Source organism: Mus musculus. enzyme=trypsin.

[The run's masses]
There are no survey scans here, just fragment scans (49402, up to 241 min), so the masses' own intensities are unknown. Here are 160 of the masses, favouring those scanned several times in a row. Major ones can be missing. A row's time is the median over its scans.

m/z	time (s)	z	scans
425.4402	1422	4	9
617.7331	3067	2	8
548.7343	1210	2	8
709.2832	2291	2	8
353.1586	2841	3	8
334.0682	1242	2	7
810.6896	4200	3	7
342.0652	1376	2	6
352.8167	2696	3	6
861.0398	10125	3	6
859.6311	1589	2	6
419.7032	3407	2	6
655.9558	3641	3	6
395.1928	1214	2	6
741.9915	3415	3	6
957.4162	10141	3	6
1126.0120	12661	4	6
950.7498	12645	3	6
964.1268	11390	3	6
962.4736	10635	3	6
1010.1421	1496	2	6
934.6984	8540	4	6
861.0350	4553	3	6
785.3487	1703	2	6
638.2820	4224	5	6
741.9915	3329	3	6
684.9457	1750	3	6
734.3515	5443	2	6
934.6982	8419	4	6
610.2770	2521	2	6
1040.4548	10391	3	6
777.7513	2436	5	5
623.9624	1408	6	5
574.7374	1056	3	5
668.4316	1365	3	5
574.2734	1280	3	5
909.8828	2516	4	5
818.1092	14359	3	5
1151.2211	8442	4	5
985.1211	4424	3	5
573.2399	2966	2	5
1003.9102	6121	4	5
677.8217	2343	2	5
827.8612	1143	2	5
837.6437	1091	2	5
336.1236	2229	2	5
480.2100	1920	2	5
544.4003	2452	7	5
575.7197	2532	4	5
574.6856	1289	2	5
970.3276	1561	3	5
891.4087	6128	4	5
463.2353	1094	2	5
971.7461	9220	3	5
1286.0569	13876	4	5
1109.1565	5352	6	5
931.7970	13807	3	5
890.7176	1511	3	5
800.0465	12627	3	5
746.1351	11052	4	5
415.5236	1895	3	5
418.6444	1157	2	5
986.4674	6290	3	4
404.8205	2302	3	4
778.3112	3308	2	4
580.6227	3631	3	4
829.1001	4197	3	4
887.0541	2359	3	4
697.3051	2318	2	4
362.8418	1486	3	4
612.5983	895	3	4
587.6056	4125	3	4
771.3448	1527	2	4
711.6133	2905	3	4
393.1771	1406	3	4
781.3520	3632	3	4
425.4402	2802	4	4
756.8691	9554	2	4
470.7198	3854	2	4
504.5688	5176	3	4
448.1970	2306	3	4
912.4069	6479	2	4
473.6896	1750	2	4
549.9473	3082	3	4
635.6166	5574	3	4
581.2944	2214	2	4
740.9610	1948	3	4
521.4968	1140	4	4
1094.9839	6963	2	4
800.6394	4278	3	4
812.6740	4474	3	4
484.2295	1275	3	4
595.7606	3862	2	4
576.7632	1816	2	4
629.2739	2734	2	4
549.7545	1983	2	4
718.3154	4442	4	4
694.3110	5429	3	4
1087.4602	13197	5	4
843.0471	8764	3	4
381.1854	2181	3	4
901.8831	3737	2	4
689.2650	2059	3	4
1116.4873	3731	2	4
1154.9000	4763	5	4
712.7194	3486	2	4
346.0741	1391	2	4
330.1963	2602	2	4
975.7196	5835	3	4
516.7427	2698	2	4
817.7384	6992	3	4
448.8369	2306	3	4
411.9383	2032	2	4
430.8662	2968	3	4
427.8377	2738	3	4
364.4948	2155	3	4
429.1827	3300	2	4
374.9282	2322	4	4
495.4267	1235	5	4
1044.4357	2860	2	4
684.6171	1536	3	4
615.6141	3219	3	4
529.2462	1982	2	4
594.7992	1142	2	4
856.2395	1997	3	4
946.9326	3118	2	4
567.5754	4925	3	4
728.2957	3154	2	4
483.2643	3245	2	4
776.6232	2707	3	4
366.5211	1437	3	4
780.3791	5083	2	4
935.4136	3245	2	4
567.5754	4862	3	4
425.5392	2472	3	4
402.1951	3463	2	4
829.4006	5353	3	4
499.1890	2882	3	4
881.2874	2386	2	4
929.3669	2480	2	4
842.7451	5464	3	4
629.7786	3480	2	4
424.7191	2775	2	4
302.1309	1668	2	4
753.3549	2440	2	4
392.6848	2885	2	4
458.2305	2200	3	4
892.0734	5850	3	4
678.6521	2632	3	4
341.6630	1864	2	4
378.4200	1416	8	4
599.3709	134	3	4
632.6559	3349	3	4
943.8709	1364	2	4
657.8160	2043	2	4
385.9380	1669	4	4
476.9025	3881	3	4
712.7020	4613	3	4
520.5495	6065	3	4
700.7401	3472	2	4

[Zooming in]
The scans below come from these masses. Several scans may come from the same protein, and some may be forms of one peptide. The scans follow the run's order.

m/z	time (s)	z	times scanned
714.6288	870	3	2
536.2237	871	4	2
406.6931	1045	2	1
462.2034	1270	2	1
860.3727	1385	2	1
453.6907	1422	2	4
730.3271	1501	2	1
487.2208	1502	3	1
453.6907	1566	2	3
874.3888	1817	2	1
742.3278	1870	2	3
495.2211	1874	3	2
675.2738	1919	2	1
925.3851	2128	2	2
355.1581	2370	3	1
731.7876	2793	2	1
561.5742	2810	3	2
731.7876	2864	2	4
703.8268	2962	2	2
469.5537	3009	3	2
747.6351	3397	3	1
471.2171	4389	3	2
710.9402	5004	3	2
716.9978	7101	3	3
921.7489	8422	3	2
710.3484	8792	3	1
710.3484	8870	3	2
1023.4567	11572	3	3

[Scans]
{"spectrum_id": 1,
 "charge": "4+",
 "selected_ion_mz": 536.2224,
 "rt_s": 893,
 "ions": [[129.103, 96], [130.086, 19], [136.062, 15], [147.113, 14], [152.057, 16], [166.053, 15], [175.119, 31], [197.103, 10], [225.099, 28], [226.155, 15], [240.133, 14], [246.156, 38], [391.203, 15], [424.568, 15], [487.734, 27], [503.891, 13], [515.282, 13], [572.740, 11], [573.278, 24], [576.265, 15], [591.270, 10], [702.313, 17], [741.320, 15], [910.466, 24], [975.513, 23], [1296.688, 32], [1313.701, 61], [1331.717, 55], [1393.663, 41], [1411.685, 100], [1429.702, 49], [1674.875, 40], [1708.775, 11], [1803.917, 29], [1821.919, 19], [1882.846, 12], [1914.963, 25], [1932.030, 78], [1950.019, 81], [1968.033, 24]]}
Candidate: GSEDS(+79.97)PPKHSSNHESHSSR
Chance of being right: 30%
Close rivals: GSEDSPPKHSS(+79.97)NHESHSSR - 10%; GS(+79.97)EDSPPKHSSNHESHSSR - 10%; GSEDSPPKHS(+79.97)SNHESHSSR - 10%; something unlisted - 40%
Source protein: Phosphatidylserine synthase 1 (Ptdss1, Q99LH2), if the peptide is right
Identified fragments (best match):
175.119: y1
573.278: y5
702.313: y6

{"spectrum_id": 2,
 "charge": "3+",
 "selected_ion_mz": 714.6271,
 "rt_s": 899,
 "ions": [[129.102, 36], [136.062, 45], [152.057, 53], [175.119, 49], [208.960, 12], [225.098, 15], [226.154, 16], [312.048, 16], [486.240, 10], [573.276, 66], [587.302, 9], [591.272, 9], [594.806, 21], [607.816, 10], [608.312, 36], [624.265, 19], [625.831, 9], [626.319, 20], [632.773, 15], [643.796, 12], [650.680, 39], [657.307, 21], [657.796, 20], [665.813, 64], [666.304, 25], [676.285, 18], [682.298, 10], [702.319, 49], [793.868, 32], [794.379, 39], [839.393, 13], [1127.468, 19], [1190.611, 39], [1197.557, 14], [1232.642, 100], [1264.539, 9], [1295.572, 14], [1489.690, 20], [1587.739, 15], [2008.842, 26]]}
Candidate: GSEDS(+79.97)PPKHSSNHESHSSR
Chance of being right: 75%
Close rivals: GS(+79.97)EDSPPKHSSNHESHSSR - 15%
Source protein: Phosphatidylserine synthase 1 (Ptdss1, Q99LH2)
Identified fragments (best match):
175.119: y1
486.240: y4
573.276: y5
702.319: y6
1127.468: y10
1264.539: y11
632.773: y11 2+
1489.690: y13
793.868: y14 2+
624.265: y11-NH3 2+

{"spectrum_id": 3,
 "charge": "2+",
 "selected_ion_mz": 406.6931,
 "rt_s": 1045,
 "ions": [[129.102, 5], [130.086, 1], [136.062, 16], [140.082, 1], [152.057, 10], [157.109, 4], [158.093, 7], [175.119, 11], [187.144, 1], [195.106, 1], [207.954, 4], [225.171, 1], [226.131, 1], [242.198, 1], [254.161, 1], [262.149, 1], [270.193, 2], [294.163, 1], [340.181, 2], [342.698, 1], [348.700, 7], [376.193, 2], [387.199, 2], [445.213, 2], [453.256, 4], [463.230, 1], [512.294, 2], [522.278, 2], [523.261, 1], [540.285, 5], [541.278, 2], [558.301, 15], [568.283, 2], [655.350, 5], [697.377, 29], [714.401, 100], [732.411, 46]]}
Candidate: RLS(+79.97)GGSR
Chance of being right: 95%
Source protein: CRK SH3-binding GNRP (Rapgef1, Q3UHC1)
Identified fragments:
175.119: y1
262.149: y2
376.193: y4
270.193: b2
157.109: y1-H2O
158.093: y1-NH3
445.213: y5-H3PO4
558.301: y6-H3PO4
453.256: b5-H3PO4
540.285: b6-H3PO4
242.198: a2

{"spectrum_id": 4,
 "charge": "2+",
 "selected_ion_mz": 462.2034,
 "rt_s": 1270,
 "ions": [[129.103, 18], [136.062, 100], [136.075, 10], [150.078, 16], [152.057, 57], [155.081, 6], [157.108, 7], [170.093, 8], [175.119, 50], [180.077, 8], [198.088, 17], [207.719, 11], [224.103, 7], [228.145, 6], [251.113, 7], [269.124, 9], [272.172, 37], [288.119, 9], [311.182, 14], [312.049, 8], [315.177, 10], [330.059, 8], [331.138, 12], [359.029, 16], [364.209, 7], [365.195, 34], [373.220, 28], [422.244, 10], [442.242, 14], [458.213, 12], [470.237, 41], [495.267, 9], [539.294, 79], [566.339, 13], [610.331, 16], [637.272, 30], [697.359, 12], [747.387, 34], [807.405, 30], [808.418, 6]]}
Candidate: QSAPS(+79.97)PTR
Chance of being right: 98%
Source protein: CRK SH3-binding GNRP (Rapgef1, Q3UHC1)
Identified fragments:
175.119: y1
373.220: y3
637.272: y5
157.108: y1-H2O
442.242: y4-H3PO4
539.294: y5-H3PO4
610.331: y6-H3PO4
697.359: y7-H3PO4
198.088: b2-H2O
269.124: b3-H2O

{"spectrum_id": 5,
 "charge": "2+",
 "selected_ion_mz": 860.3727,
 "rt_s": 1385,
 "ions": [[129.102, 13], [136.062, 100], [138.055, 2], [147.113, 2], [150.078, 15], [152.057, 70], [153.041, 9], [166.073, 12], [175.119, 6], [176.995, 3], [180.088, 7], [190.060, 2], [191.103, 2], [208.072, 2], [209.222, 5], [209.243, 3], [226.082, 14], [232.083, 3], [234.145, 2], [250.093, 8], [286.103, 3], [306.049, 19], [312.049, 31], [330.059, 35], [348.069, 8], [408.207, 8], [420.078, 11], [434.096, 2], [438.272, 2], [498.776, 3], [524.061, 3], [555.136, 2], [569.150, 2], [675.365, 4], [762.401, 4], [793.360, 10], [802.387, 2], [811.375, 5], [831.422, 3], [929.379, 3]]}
Candidate: DSTETEKS(+79.97)SPAVSSSK
Chance of being right: 65%
Close rivals: DSTETEKSS(+79.97)PAVSSSK - 10%; DSTET(+79.97)EKSSPAVSSSK - 5%; something unlisted - 20%
Source protein: DENN domain-containing protein 4C (Dennd4c, A6H8H2)
Identified fragments (best match):
147.113: y1
234.145: y2
408.207: y4
675.365: y7
762.401: y8
129.102: y1-H2O
831.422: y9-H3PO4
286.103: b3-H2O
811.375: precursor-H3PO4 2+

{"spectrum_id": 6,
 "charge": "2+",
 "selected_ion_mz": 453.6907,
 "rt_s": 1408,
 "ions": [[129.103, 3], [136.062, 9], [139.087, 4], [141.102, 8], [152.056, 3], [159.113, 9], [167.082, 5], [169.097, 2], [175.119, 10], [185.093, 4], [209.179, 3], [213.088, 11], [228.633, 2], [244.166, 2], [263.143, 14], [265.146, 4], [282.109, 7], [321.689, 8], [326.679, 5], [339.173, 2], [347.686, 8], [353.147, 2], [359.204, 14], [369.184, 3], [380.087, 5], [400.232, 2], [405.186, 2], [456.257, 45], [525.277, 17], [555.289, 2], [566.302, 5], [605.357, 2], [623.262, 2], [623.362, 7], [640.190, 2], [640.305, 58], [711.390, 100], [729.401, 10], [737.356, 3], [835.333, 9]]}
Candidate: APDS(+79.97)PPSR
Chance of being right: 99%
Source protein: Leucine-rich repeat-containing protein 25 (Lrrc25, Q8K1T1)
Identified fragments:
175.119: y1
359.204: y3
456.257: y4
228.633: y4 2+
835.333: y7
169.097: b2
525.277: y5-H3PO4
263.143: y5-H3PO4 2+
640.305: y6-H3PO4
737.356: y7-H3PO4
369.184: y7-H3PO4 2+
353.147: b4-H3PO4
141.102: a2
167.082: internal PS-H2O
185.093: internal PS
213.088: internal PD
380.087: internal PDS(+79.97)

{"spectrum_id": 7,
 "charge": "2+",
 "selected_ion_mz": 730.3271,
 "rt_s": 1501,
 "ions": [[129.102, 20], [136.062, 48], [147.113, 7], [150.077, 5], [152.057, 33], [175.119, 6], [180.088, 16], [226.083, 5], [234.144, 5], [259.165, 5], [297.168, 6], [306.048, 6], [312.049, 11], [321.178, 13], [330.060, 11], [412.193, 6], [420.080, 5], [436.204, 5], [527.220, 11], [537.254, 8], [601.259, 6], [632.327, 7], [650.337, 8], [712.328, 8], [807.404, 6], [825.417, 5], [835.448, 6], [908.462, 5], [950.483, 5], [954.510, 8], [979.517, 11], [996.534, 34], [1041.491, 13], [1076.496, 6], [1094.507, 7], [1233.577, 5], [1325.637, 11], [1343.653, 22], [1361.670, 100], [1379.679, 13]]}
Candidate: RAS(+79.97)DDGKLTDSSK
Chance of being right: 99%
Source protein: RAF proto-oncogene serine/threonine-protein kinase (Raf1, Q99N57)
Identified fragments:
147.113: y1
234.144: y2
321.178: y3
436.204: y4
537.254: y5
650.337: y6
835.448: y8
950.483: y9
129.102: y1-H2O
632.327: y6-H2O
297.168: b3-H3PO4
412.193: b4-H3PO4
527.220: b5-H3PO4
712.328: b7-H3PO4
825.417: b8-H3PO4
1041.491: b10-H3PO4

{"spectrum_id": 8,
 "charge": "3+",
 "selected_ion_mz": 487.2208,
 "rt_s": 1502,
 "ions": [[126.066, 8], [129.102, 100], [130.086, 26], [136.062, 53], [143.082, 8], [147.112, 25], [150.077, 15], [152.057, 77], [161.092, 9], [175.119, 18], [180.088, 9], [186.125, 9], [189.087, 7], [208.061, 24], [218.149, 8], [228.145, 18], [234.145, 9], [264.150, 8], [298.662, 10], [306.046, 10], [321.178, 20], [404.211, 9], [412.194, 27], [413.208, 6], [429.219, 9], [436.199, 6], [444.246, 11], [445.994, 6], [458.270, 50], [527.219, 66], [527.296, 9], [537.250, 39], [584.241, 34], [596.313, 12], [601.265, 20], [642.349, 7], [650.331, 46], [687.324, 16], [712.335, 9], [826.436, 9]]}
The same neutral mass as scan 7, at another charge and at about the same time. Shared peaks include that scan's y1, y2, y3, y4, y5 and y6.
Candidate: RAS(+79.97)DDGKLTDSSK
Chance of being right: 99%
Source protein: RAF proto-oncogene serine/threonine-protein kinase (Raf1, Q99N57)
Identified fragments:
147.112: y1
234.145: y2
321.178: y3
161.092: y3 2+
436.199: y4
537.250: y5
650.331: y6
228.145: b2
129.102: y1-H2O
130.086: y1-NH3
412.194: b4-H3PO4
527.219: b5-H3PO4
584.241: b6-H3PO4
712.335: b7-H3PO4

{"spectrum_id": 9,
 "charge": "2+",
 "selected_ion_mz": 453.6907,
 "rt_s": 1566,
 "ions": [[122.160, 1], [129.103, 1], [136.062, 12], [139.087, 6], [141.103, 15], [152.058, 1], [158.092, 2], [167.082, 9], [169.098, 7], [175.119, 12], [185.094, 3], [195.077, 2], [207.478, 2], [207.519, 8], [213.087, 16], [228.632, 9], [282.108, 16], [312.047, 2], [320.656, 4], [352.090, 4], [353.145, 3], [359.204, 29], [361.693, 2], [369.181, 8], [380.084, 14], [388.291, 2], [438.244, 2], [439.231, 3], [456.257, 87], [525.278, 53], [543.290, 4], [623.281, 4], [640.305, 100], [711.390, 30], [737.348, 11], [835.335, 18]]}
Same precursor as scan 6, but 3 min later. The peaks in common include that scan's b2, y1, y3, y4, y4 2+ and y7.
Candidate: APDS(+79.97)PPSR
Chance of being right: 99%
Source protein: Leucine-rich repeat-containing protein 25 (Lrrc25, Q8K1T1)
Identified fragments:
175.119: y1
359.204: y3
456.257: y4
228.632: y4 2+
835.335: y7
169.098: b2
158.092: y1-NH3
438.244: y4-H2O
439.231: y4-NH3
525.278: y5-H3PO4
640.305: y6-H3PO4
320.656: y6-H3PO4 2+
369.181: y7-H3PO4 2+
353.145: b4-H3PO4
141.103: a2
167.082: internal PS-H2O
185.094: internal PS
213.087: internal PD
380.084: internal PDS(+79.97)

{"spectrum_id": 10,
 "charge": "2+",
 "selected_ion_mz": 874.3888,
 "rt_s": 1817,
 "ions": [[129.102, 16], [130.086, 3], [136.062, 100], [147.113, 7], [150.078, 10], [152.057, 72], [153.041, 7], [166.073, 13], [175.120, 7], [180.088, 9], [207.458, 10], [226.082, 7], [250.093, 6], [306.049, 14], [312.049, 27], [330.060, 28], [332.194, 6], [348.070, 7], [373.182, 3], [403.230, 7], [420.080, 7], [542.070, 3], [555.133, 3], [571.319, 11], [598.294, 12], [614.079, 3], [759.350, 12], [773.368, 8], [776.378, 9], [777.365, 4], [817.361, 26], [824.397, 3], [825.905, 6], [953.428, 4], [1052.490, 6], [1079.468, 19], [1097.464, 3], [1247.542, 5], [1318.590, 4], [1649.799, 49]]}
Candidate: RSEPQPEEGS(+79.97)PAAGQK
Chance of being right: 99%
Source protein: DNA (cytosine-5)-methyltransferase 3A (Dnmt3a, O88508)
Identified fragments:
147.113: y1
332.194: y3
403.230: y4
571.319: y6
373.182: b3
598.294: b5
824.397: b7
953.428: b8
129.102: y1-H2O
130.086: y1-NH3
1079.468: b10-H3PO4
1318.590: b13-H3PO4

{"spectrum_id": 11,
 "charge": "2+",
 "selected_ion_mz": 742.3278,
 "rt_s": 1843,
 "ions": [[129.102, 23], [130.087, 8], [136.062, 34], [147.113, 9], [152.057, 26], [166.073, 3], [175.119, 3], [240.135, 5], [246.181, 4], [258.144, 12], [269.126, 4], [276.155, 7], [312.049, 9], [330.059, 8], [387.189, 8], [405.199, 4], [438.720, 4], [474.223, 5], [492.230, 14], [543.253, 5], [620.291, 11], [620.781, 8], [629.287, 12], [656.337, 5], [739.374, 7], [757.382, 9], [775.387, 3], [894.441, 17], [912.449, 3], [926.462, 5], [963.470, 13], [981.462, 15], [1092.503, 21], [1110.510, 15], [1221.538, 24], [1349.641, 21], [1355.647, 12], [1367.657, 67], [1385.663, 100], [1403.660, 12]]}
Candidate: ERTSS(+79.97)LTHSEEK
Chance of being right: 75%
Close rivals: ERTS(+79.97)SLTHSEEK - 10%; ERTSSLT(+79.97)HSEEK - 5%
Source protein: Ran-binding protein 3 (Ranbp3, Q9CT10)
Identified fragments (best match):
147.113: y1
276.155: y2
405.199: y3
492.230: y4
629.287: y5
474.223: b4
129.102: y1-H2O
130.087: y1-NH3
258.144: y2-H2O
387.189: y3-H2O
912.449: y8-H3PO4
269.126: b2-NH3
543.253: b5-H3PO4
656.337: b6-H3PO4
757.382: b7-H3PO4
894.441: b8-H3PO4
981.462: b9-H3PO4
1110.510: b10-H3PO4
620.291: b11-H3PO4 2+

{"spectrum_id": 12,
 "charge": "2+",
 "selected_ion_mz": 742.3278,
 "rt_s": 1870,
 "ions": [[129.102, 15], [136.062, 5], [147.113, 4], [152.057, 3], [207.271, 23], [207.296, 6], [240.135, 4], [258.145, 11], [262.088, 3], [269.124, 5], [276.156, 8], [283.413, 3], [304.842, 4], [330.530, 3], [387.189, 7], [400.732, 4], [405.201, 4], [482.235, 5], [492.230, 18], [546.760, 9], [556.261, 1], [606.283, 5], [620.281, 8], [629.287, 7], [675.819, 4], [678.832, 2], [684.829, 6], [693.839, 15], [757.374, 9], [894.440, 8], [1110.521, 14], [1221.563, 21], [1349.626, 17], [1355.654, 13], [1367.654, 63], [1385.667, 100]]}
Candidate: ERTSS(+79.97)LTHSEEK
Chance of being right: 30%
Close rivals: ERTS(+79.97)SLTHSEEK - 30%; ERT(+79.97)SSLTHSEEK - 15%; ERTSSLT(+79.97)HSEEK - 15%
Source protein: Ran-binding protein 3 (Ranbp3, Q9CT10)
Identified fragments (best match):
147.113: y1
276.156: y2
405.201: y3
492.230: y4
629.287: y5
129.102: y1-H2O
258.145: y2-H2O
387.189: y3-H2O
269.124: b2-NH3
894.440: b8-H3PO4
1110.521: b10-H3PO4
620.281: b11-H3PO4 2+

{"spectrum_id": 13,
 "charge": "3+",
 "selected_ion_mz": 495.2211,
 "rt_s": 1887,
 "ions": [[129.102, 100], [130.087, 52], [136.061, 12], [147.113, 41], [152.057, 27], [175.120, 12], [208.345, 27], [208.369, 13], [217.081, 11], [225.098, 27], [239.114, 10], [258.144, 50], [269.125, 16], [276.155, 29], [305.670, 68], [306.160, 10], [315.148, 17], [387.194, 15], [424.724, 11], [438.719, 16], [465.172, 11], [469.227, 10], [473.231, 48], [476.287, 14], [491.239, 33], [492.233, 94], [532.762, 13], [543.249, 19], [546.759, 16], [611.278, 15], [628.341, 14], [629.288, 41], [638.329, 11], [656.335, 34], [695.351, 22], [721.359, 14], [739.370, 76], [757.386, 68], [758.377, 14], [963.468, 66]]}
Candidate: ERTSS(+79.97)LTHSEEK
Chance of being right: 50%
Close rivals: ERTS(+79.97)SLTHSEEK - 35%; ERT(+79.97)SSLTHSEEK - 5%; ERTSSLT(+79.97)HSEEK - 5%
Source protein: Ran-binding protein 3 (Ranbp3, Q9CT10)
Identified fragments (best match):
147.113: y1
276.155: y2
492.233: y4
629.288: y5
315.148: y5 2+
387.194: b3
129.102: y1-H2O
130.087: y1-NH3
258.144: y2-H2O
611.278: y5-H2O
269.125: b2-NH3
543.249: b5-H3PO4
656.335: b6-H3PO4
757.386: b7-H3PO4
491.239: b9-H3PO4 2+
217.081: internal SE
225.098: internal HS
239.114: internal TH

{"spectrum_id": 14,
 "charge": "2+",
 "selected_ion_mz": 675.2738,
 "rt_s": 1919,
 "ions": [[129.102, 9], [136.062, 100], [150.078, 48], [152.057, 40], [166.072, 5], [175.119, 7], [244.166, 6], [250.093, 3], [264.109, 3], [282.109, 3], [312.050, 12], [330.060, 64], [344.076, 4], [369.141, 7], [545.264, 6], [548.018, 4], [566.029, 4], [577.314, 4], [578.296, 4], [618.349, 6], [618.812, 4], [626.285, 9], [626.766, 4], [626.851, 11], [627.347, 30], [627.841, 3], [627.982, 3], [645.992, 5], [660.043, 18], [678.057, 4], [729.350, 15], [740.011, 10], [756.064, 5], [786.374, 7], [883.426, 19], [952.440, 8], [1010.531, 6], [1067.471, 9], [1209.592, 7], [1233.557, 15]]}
Candidate: SPDS(+79.97)PGPSPSADR
Chance of being right: 80%
Close rivals: S(+79.97)PDSPGPSPSADR - 20%
Source protein: BLOC-3 complex member HPS4 (Hps4, Q99KG7)
Identified fragments (best match):
175.119: y1
545.264: y5
729.350: y7
786.374: y8
883.426: y9
952.440: y10-H3PO4
1067.471: y11-H3PO4
282.109: b3-H2O
369.141: b4-H3PO4
626.285: precursor-H3PO4 2+

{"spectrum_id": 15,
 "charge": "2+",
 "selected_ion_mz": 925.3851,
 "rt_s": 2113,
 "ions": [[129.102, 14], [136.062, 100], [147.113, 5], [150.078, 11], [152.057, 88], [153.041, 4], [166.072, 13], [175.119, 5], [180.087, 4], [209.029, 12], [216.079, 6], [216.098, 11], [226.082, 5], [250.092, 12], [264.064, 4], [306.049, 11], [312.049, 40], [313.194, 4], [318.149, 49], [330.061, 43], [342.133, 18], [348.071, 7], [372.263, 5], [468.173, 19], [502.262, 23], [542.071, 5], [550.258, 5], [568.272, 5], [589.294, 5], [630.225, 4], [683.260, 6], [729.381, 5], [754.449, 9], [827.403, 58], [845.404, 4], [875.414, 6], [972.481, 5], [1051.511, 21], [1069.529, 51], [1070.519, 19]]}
Candidate: SQGS(+79.97)PEDPPSQASPGSNK
Chance of being right: 85%
Close rivals: S(+79.97)QGSPEDPPSQASPGSNK - 5%
Source protein: GEM-interacting protein (Gmip, Q6PGG2)
Identified fragments (best match):
147.113: y1
502.262: y5
589.294: y6
875.414: y9
972.481: y10
1069.529: y11
216.098: b2
129.102: y1-H2O
1051.511: y11-H2O
683.260: b7-H3PO4

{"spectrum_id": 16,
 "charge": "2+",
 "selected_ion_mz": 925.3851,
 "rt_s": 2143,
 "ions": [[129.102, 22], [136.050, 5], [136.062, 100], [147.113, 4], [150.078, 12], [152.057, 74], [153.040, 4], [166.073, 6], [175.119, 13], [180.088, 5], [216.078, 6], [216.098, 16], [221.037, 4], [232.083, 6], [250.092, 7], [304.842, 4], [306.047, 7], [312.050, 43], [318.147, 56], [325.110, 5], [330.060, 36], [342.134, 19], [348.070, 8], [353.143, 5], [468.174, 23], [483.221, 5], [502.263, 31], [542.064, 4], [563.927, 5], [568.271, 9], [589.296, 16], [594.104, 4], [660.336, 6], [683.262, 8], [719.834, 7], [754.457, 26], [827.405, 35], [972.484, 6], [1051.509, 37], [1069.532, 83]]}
Same precursor as scan 15 and at about the same time. Recurring here: that scan's b2, y1, y5, y6, y10 and y11.
Candidate: SQGS(+79.97)PEDPPSQASPGSNK
Chance of being right: 90%
Source protein: GEM-interacting protein (Gmip, Q6PGG2)
Identified fragments:
147.113: y1
502.263: y5
589.296: y6
660.336: y7
972.484: y10
1069.532: y11
216.098: b2
129.102: y1-H2O
1051.509: y11-H2O
683.262: b7-H3PO4
568.271: internal PPSQAS

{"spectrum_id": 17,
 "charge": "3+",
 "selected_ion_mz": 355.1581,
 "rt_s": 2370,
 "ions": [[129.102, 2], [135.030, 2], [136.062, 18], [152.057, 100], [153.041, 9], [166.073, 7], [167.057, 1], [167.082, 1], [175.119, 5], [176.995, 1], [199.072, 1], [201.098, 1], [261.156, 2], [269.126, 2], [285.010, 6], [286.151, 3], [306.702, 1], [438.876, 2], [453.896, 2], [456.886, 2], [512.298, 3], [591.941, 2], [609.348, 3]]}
Candidate: SAS(+79.97)EPSLHR
Chance of being right: 50%
Close rivals: S(+79.97)ASEPSLHR - 40%
Source protein: RAF proto-oncogene serine/threonine-protein kinase (Raf1, Q99N57) (or a close relative)
Identified fragments (best match):
175.119: y1
512.298: y4
609.348: y5

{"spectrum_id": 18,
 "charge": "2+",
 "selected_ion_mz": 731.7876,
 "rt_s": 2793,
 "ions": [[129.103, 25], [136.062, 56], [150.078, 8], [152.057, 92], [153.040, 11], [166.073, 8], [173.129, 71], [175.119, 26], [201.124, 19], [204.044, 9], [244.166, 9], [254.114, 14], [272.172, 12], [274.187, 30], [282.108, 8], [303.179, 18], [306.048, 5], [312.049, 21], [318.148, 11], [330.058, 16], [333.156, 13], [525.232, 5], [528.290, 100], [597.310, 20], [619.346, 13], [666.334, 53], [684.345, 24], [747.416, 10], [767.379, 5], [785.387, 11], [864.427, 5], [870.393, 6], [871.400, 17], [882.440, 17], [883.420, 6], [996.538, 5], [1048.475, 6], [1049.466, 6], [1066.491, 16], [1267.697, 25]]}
Candidate: SLDS(+79.97)PTSS(+79.97)PGAGAR
Chance of being right: 95%
Source protein: GEM-interacting protein (Gmip, Q6PGG2)
Identified fragments:
175.119: y1
303.179: y3
528.290: y6
201.124: b2
597.310: y7-H3PO4
684.345: y8-H3PO4
785.387: y9-H3PO4
882.440: y10-H3PO4
525.232: y11-H3PO4 2+
173.129: a2

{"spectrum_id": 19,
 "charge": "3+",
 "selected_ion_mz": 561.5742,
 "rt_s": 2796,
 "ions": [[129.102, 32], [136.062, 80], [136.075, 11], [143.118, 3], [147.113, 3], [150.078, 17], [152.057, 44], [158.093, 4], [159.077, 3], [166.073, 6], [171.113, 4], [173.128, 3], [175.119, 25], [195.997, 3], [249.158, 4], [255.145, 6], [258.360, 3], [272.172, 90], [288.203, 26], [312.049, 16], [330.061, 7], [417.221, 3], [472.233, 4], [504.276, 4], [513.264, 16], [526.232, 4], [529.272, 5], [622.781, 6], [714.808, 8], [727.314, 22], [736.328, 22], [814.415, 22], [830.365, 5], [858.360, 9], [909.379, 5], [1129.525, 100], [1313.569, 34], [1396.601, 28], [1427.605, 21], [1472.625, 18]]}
Candidate: LGTS(+79.97)DGEEERQEPR
Chance of being right: 55%
Close rivals: LGT(+79.97)SDGEEERQEPR - 45%
Source protein: tRNA methyltransferase 10 homolog A (Trmt10a, Q8C1Z8)
Identified fragments (best match):
175.119: y1
272.172: y2
529.272: y4
814.415: y6
472.233: y7 2+
1129.525: y9
622.781: y10 2+
171.113: b2
158.093: y1-NH3
255.145: y2-NH3
736.328: y13-H3PO4 2+
1313.569: b12-H3PO4
143.118: a2
159.077: internal GT

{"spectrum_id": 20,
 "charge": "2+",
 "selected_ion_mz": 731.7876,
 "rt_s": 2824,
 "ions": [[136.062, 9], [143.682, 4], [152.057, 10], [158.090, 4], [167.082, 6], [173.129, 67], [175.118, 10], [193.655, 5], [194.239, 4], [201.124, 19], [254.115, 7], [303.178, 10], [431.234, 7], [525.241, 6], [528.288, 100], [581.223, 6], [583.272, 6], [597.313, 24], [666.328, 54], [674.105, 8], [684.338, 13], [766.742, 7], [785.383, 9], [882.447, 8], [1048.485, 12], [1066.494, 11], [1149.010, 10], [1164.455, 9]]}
The same precursor as scan 18. The peaks in common include scan 18's b2, y1, y3 and y6.
Candidate: SLDS(+79.97)PTSS(+79.97)PGAGAR
Chance of being right: 95%
Source protein: GEM-interacting protein (Gmip, Q6PGG2)
Identified fragments:
175.118: y1
303.178: y3
431.234: y5
528.288: y6
201.124: b2
158.090: y1-NH3
597.313: y7-H3PO4
684.338: y8-H3PO4
785.383: y9-H3PO4
882.447: y10-H3PO4
1164.455: y12-H3PO4
583.272: b6-H3PO4
173.129: a2

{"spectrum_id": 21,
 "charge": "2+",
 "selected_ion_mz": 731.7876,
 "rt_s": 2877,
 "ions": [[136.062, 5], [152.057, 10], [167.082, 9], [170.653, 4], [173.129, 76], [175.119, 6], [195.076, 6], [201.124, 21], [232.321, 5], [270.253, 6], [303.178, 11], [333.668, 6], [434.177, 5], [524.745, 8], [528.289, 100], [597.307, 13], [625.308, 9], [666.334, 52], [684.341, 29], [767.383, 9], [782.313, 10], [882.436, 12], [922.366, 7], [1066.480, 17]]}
The same precursor as scan 18. Recurring here: scan 18's b2, y1, y3 and y6.
Candidate: SLDS(+79.97)PTSS(+79.97)PGAGAR
Chance of being right: 95%
Source protein: GEM-interacting protein (Gmip, Q6PGG2)
Identified fragments:
175.119: y1
303.178: y3
528.289: y6
782.313: y8
201.124: b2
597.307: y7-H3PO4
684.341: y8-H3PO4
882.436: y10-H3PO4
173.129: a2

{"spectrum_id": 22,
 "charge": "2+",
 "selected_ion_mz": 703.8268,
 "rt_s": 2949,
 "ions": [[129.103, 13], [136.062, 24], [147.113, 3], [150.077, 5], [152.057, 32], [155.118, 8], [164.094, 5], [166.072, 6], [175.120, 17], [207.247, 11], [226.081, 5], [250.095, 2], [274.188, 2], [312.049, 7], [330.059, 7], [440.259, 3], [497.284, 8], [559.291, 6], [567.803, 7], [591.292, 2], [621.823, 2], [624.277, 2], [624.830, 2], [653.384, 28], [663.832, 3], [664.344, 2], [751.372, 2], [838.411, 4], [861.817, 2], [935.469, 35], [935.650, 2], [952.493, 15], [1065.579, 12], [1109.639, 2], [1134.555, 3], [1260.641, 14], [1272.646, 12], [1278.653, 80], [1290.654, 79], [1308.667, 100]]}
Candidate: SSS(+79.97)LPSDRGPPAR
Chance of being right: 65%
Close rivals: S(+79.97)SSLPSDRGPPAR - 30%
Source protein: DENN domain-containing protein 4C (Dennd4c, A6H8H2)
Identified fragments (best match):
175.120: y1
440.259: y4
497.284: y5
653.384: y6
952.493: y9
1065.579: y10
751.372: y7-NH3
838.411: y8-NH3
935.469: y9-NH3
567.803: y11-H3PO4 2+
1134.555: b12-H3PO4

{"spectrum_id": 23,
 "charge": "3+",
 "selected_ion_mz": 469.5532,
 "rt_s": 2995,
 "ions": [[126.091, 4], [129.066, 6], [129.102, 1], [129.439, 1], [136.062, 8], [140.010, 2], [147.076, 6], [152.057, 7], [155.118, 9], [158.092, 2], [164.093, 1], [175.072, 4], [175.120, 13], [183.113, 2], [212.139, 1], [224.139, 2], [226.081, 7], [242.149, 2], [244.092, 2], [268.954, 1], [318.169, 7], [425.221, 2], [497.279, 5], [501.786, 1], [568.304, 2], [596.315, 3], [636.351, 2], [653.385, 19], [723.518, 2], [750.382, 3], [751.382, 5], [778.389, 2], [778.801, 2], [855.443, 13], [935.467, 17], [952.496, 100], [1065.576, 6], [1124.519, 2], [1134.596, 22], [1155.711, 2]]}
Candidate: SSS(+79.97)LPSDRGPPAR
Chance of being right: 85%
Close rivals: S(+79.97)SSLPSDRGPPAR - 5%
Source protein: DENN domain-containing protein 4C (Dennd4c, A6H8H2)
Identified fragments (best match):
175.120: y1
497.279: y5
653.385: y6
855.443: y8
952.496: y9
1065.576: y10
175.072: b2
158.092: y1-NH3
636.351: y6-NH3
751.382: y7-NH3
935.467: y9-NH3
1134.596: y11-H3PO4
244.092: b3-H3PO4
147.076: a2

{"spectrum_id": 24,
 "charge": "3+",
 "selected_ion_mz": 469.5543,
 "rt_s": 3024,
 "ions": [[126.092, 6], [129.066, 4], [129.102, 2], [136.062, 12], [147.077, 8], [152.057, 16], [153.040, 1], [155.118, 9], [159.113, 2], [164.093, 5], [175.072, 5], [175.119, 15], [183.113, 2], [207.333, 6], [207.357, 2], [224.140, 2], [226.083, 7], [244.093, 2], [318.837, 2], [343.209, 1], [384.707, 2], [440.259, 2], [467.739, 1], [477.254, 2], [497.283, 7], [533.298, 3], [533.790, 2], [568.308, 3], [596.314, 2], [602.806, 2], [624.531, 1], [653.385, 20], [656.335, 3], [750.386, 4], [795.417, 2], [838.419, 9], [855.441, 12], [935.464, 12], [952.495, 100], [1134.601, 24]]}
The same precursor as scan 23 and at about the same time. Shared peaks include that scan's b2, y1, y5, y6, y8 and y9.
Candidate: SSS(+79.97)LPSDRGPPAR
Chance of being right: 90%
Source protein: DENN domain-containing protein 4C (Dennd4c, A6H8H2)
Identified fragments:
175.119: y1
343.209: y3
440.259: y4
497.283: y5
653.385: y6
384.707: y7 2+
855.441: y8
952.495: y9
533.298: y10 2+
175.072: b2
838.419: y8-NH3
935.464: y9-NH3
1134.601: y11-H3PO4
244.093: b3-H3PO4
147.077: a2

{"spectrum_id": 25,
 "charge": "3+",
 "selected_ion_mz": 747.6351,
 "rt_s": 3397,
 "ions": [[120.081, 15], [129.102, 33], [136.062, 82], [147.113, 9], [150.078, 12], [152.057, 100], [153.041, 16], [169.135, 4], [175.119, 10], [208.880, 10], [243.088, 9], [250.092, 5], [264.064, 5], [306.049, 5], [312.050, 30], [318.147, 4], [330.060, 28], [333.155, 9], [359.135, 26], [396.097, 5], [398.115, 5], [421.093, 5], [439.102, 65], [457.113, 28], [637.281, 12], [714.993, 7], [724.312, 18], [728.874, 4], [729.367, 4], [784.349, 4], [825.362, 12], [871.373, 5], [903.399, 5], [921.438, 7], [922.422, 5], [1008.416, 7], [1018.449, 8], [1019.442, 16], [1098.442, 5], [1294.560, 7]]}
Candidate: AGFS(+79.97)PDSSKADSDATSSGGSDSK
Chance of being right: 45%
Close rivals: AGFSPDSS(+79.97)KADSDATSSGGSDSK - 5%; something unlisted - 50%
Source protein: Mediator of RNA polymerase II transcription subunit 26 (Med26, Q7TN02), if the peptide is right
Identified fragments (best match):
147.113: y1
637.281: y7
724.312: y8
825.362: y9
129.102: y1-H2O
120.081: imm F

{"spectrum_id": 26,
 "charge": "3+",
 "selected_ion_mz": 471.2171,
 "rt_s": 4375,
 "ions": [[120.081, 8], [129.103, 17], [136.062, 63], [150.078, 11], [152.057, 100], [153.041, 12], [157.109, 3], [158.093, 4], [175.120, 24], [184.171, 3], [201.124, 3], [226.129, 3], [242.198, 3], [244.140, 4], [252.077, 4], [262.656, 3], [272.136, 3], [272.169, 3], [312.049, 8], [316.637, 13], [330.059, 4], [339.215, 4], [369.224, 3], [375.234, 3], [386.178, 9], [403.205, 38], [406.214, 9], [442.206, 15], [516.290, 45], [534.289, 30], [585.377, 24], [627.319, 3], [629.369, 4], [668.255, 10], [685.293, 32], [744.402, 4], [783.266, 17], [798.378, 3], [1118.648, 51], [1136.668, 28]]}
Candidate: SRS(+79.97)EQDLLNNR
Chance of being right: 80%
Close rivals: S(+79.97)RSEQDLLNNR - 20%
Source protein: Ankyrin repeat domain-containing protein 55 (Ankrd55, Q8BLD6)
Identified fragments (best match):
175.120: y1
403.205: y3
516.290: y4
629.369: y5
744.402: y6
244.140: b2
783.266: b6
157.109: y1-H2O
158.093: y1-NH3
272.136: y2-NH3
386.178: y3-NH3
226.129: b2-H2O
442.206: b4-H3PO4
685.293: b6-H3PO4
798.378: b7-H3PO4

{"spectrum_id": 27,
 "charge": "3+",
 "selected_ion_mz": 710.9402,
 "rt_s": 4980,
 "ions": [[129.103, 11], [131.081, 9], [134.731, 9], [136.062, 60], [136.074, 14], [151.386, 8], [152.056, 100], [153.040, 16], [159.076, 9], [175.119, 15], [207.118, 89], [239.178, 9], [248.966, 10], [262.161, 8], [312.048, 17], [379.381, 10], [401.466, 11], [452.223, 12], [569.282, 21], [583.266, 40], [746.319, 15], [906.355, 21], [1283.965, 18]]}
Candidate: SAARNS(+79.97)PSGDSDC(+57.02)YMNYR
Chance of being right: 75%
Close rivals: SAARNSPSGDS(+79.97)DC(+57.02)YMNYR - 5%; SAARNSPS(+79.97)GDSDC(+57.02)YMNYR - 5%; something unlisted - 15%
Source protein: Leucine-rich repeat-containing protein 25 (Lrrc25, Q8K1T1)
Identified fragments (best match):
175.119: y1
452.223: y3
583.266: y4
746.319: y5
906.355: y6
159.076: b2
569.282: b6-H3PO4
131.081: a2
136.074: imm Y

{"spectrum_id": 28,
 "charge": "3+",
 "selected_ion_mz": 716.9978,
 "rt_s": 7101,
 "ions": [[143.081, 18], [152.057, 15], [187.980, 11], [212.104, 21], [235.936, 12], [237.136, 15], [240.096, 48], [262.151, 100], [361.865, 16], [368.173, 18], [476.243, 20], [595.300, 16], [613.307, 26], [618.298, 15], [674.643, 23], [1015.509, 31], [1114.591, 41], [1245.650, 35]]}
Candidate: STST(+79.97)PNVHMVSTTLHVDSR
Chance of being right: 35%
Close rivals: S(+79.97)TSTPNVHMVSTTLHVDSR - 25%; STS(+79.97)TPNVHMVSTTLHVDSR - 15%; ST(+79.97)STPNVHMVSTTLHVDSR - 10%
Source protein: RAF proto-oncogene serine/threonine-protein kinase (Raf1, Q99N57)
Identified fragments (best match):
262.151: y2
476.243: y4
613.307: y5
1015.509: y9
1114.591: y10
1245.650: y11
595.300: y5-H2O
212.104: internal PN
237.136: internal VH
368.173: internal VHM

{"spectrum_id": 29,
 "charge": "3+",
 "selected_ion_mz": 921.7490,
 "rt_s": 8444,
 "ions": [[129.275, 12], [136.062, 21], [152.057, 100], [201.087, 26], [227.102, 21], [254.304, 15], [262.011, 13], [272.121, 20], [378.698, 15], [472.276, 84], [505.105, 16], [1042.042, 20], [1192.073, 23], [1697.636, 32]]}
Candidate: AEALSS(+79.97)LHGDDQDSEDEVLTVPEVK
Chance of being right: 15%
Close rivals: AEALSSLHGDDQDS(+79.97)EDEVLTVPEVK - 15%; AEALSSLHGDDQDSEDEVLT(+79.97)VPEVK - 15%; AEALS(+79.97)SLHGDDQDSEDEVLTVPEVK - 15%; something unlisted - 40%
Source protein: Cation-independent mannose-6-phosphate receptor (Igf2r, Q07113), if the peptide is right
Identified fragments (best match):
472.276: y4
201.087: b2
272.121: b3

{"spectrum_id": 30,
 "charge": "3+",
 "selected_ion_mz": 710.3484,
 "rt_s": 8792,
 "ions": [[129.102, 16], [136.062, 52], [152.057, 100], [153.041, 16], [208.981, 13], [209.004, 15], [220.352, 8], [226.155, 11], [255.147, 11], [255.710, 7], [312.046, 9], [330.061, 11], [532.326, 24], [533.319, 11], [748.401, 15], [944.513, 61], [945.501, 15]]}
Candidate: AQMS(+79.97)PHDIPKPVTDFLPR
Chance of being right: 60%
Close rivals: something unlisted - 40%
Source protein: Leucine-rich repeat-containing protein 25 (Lrrc25, Q8K1T1), if the peptide is right
Identified fragments:
532.326: y4
748.401: y6
944.513: y8
255.147: y2-NH3

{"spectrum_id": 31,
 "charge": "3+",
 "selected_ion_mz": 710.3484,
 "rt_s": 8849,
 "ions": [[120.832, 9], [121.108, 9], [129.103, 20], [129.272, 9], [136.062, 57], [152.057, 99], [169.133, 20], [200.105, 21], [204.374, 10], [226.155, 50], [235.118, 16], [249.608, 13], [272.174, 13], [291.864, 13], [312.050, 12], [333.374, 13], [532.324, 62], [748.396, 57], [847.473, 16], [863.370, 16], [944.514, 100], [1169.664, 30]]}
Candidate: AQMS(+79.97)PHDIPKPVTDFLPR
Chance of being right: 90%
Source protein: Leucine-rich repeat-containing protein 25 (Lrrc25, Q8K1T1)
Identified fragments:
272.174: y2
532.324: y4
748.396: y6
847.473: y7
944.514: y8
1169.664: y10
200.105: b2
226.155: internal PK
235.118: internal PH

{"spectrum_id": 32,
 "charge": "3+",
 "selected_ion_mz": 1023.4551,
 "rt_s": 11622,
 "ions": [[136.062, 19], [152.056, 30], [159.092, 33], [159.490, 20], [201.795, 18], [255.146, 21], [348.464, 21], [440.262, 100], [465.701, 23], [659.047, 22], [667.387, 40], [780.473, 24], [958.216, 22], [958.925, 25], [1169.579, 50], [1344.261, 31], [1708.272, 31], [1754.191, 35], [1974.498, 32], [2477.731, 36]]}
Candidate: VS(+79.97)KEEETDENETEWLMEEIQVPAPR
Chance of being right: 30%
Close rivals: VSKEEETDENET(+79.97)EWLMEEIQVPAPR - 15%; VSKEEET(+79.97)DENETEWLMEEIQVPAPR - 15%; something unlisted - 40%
Source protein: Cation-independent mannose-6-phosphate receptor (Igf2r, Q07113), if the peptide is right
Identified fragments (best match):
440.262: y4
667.387: y6
780.473: y7
1169.579: y10
255.146: y2-NH3
159.092: imm W

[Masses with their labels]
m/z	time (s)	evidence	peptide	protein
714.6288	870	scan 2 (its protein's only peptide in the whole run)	GSEDS(+79.97)PPKHSSNHESHSSR (site uncertain)	Ptdss1 (rests on one peptide)
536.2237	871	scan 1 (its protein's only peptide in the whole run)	GSEDS(+79.97)PPKHSSNHESHSSR (only a guess)	Ptdss1, if the peptide is right (rests on one peptide)
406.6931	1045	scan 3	RLS(+79.97)GGSR	Rapgef1
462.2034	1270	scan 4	QSAPS(+79.97)PTR	Rapgef1
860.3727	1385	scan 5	DSTETEKS(+79.97)SPAVSSSK (site uncertain)	Dennd4c
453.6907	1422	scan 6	APDS(+79.97)PPSR	Lrrc25
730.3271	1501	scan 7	RAS(+79.97)DDGKLTDSSK	Raf1
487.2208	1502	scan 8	RAS(+79.97)DDGKLTDSSK	Raf1
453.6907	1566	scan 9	APDS(+79.97)PPSR	Lrrc25
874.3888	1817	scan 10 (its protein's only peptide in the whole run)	RSEPQPEEGS(+79.97)PAAGQK	Dnmt3a (rests on one peptide)
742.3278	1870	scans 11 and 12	ERTSS(+79.97)LTHSEEK (site uncertain)	Ranbp3
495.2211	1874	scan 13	ERTSS(+79.97)LTHSEEK (site uncertain)	Ranbp3
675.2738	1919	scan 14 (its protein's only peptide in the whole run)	SPDS(+79.97)PGPSPSADR (site uncertain)	Hps4 (rests on one peptide)
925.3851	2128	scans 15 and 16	SQGS(+79.97)PEDPPSQASPGSNK	Gmip
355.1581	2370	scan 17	SAS(+79.97)EPSLHR (site uncertain)	Raf1 (or a close relative)
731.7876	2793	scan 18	SLDS(+79.97)PTSS(+79.97)PGAGAR	Gmip
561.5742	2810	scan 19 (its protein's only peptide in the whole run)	LGTS(+79.97)DGEEERQEPR (site uncertain)	Trmt10a (rests on one peptide)
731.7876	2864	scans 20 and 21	SLDS(+79.97)PTSS(+79.97)PGAGAR	Gmip
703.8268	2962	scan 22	SSS(+79.97)LPSDRGPPAR (site uncertain)	Dennd4c
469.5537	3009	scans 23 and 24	SSS(+79.97)LPSDRGPPAR	Dennd4c
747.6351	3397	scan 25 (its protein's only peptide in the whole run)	AGFS(+79.97)PDSSKADSDATSSGGSDSK (only a guess)	Med26, if the peptide is right (rests on one peptide)
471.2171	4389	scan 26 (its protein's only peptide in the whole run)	SRS(+79.97)EQDLLNNR (site uncertain)	Ankrd55 (rests on one peptide)
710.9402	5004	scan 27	SAARNS(+79.97)PSGDSDC(+57.02)YMNYR (site uncertain)	Lrrc25
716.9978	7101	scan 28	STST(+79.97)PNVHMVSTTLHVDSR (site uncertain)	Raf1
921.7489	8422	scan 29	AEALSS(+79.97)LHGDDQDSEDEVLTVPEVK (only a guess)	Igf2r, if the peptide is right
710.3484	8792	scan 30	AQMS(+79.97)PHDIPKPVTDFLPR (uncertain)	Lrrc25, if the peptide is right
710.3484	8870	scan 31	AQMS(+79.97)PHDIPKPVTDFLPR	Lrrc25
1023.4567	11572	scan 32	VS(+79.97)KEEETDENETEWLMEEIQVPAPR (only a guess)	Igf2r, if the peptide is right

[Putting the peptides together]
- Scans 3 and 4: 2 peptides of CRK SH3-binding GNRP (Rapgef1, Q3UHC1). These scans cover residues 307-314 and 348-354 of its 1224 residues.
- Scans 5, 22, 23 and 24: 2 peptides of DENN domain-containing protein 4C (Dennd4c, A6H8H2). These scans cover residues 1272-1300 of its 1906 residues.
- Scans 6, 9, 27 and 31: 3 peptides of Leucine-rich repeat-containing protein 25 (Lrrc25, Q8K1T1). These scans cover residues 208-225, 235-242 and 262-279 of its 297 residues. Scan 30 may belong here too.
- Scans 7, 8, 17 and 28: 3 peptides of RAF proto-oncogene serine/threonine-protein kinase (Raf1, Q99N57). These scans cover residues 41-53, 257-275 and 619-627 of its 648 residues. 1 of the peptides could also come from a close relative.
- Scans 15, 16, 18, 20 and 21: 2 peptides of GEM-interacting protein (Gmip, Q6PGG2). These scans cover residues 235-252 and 433-446 of its 971 residues.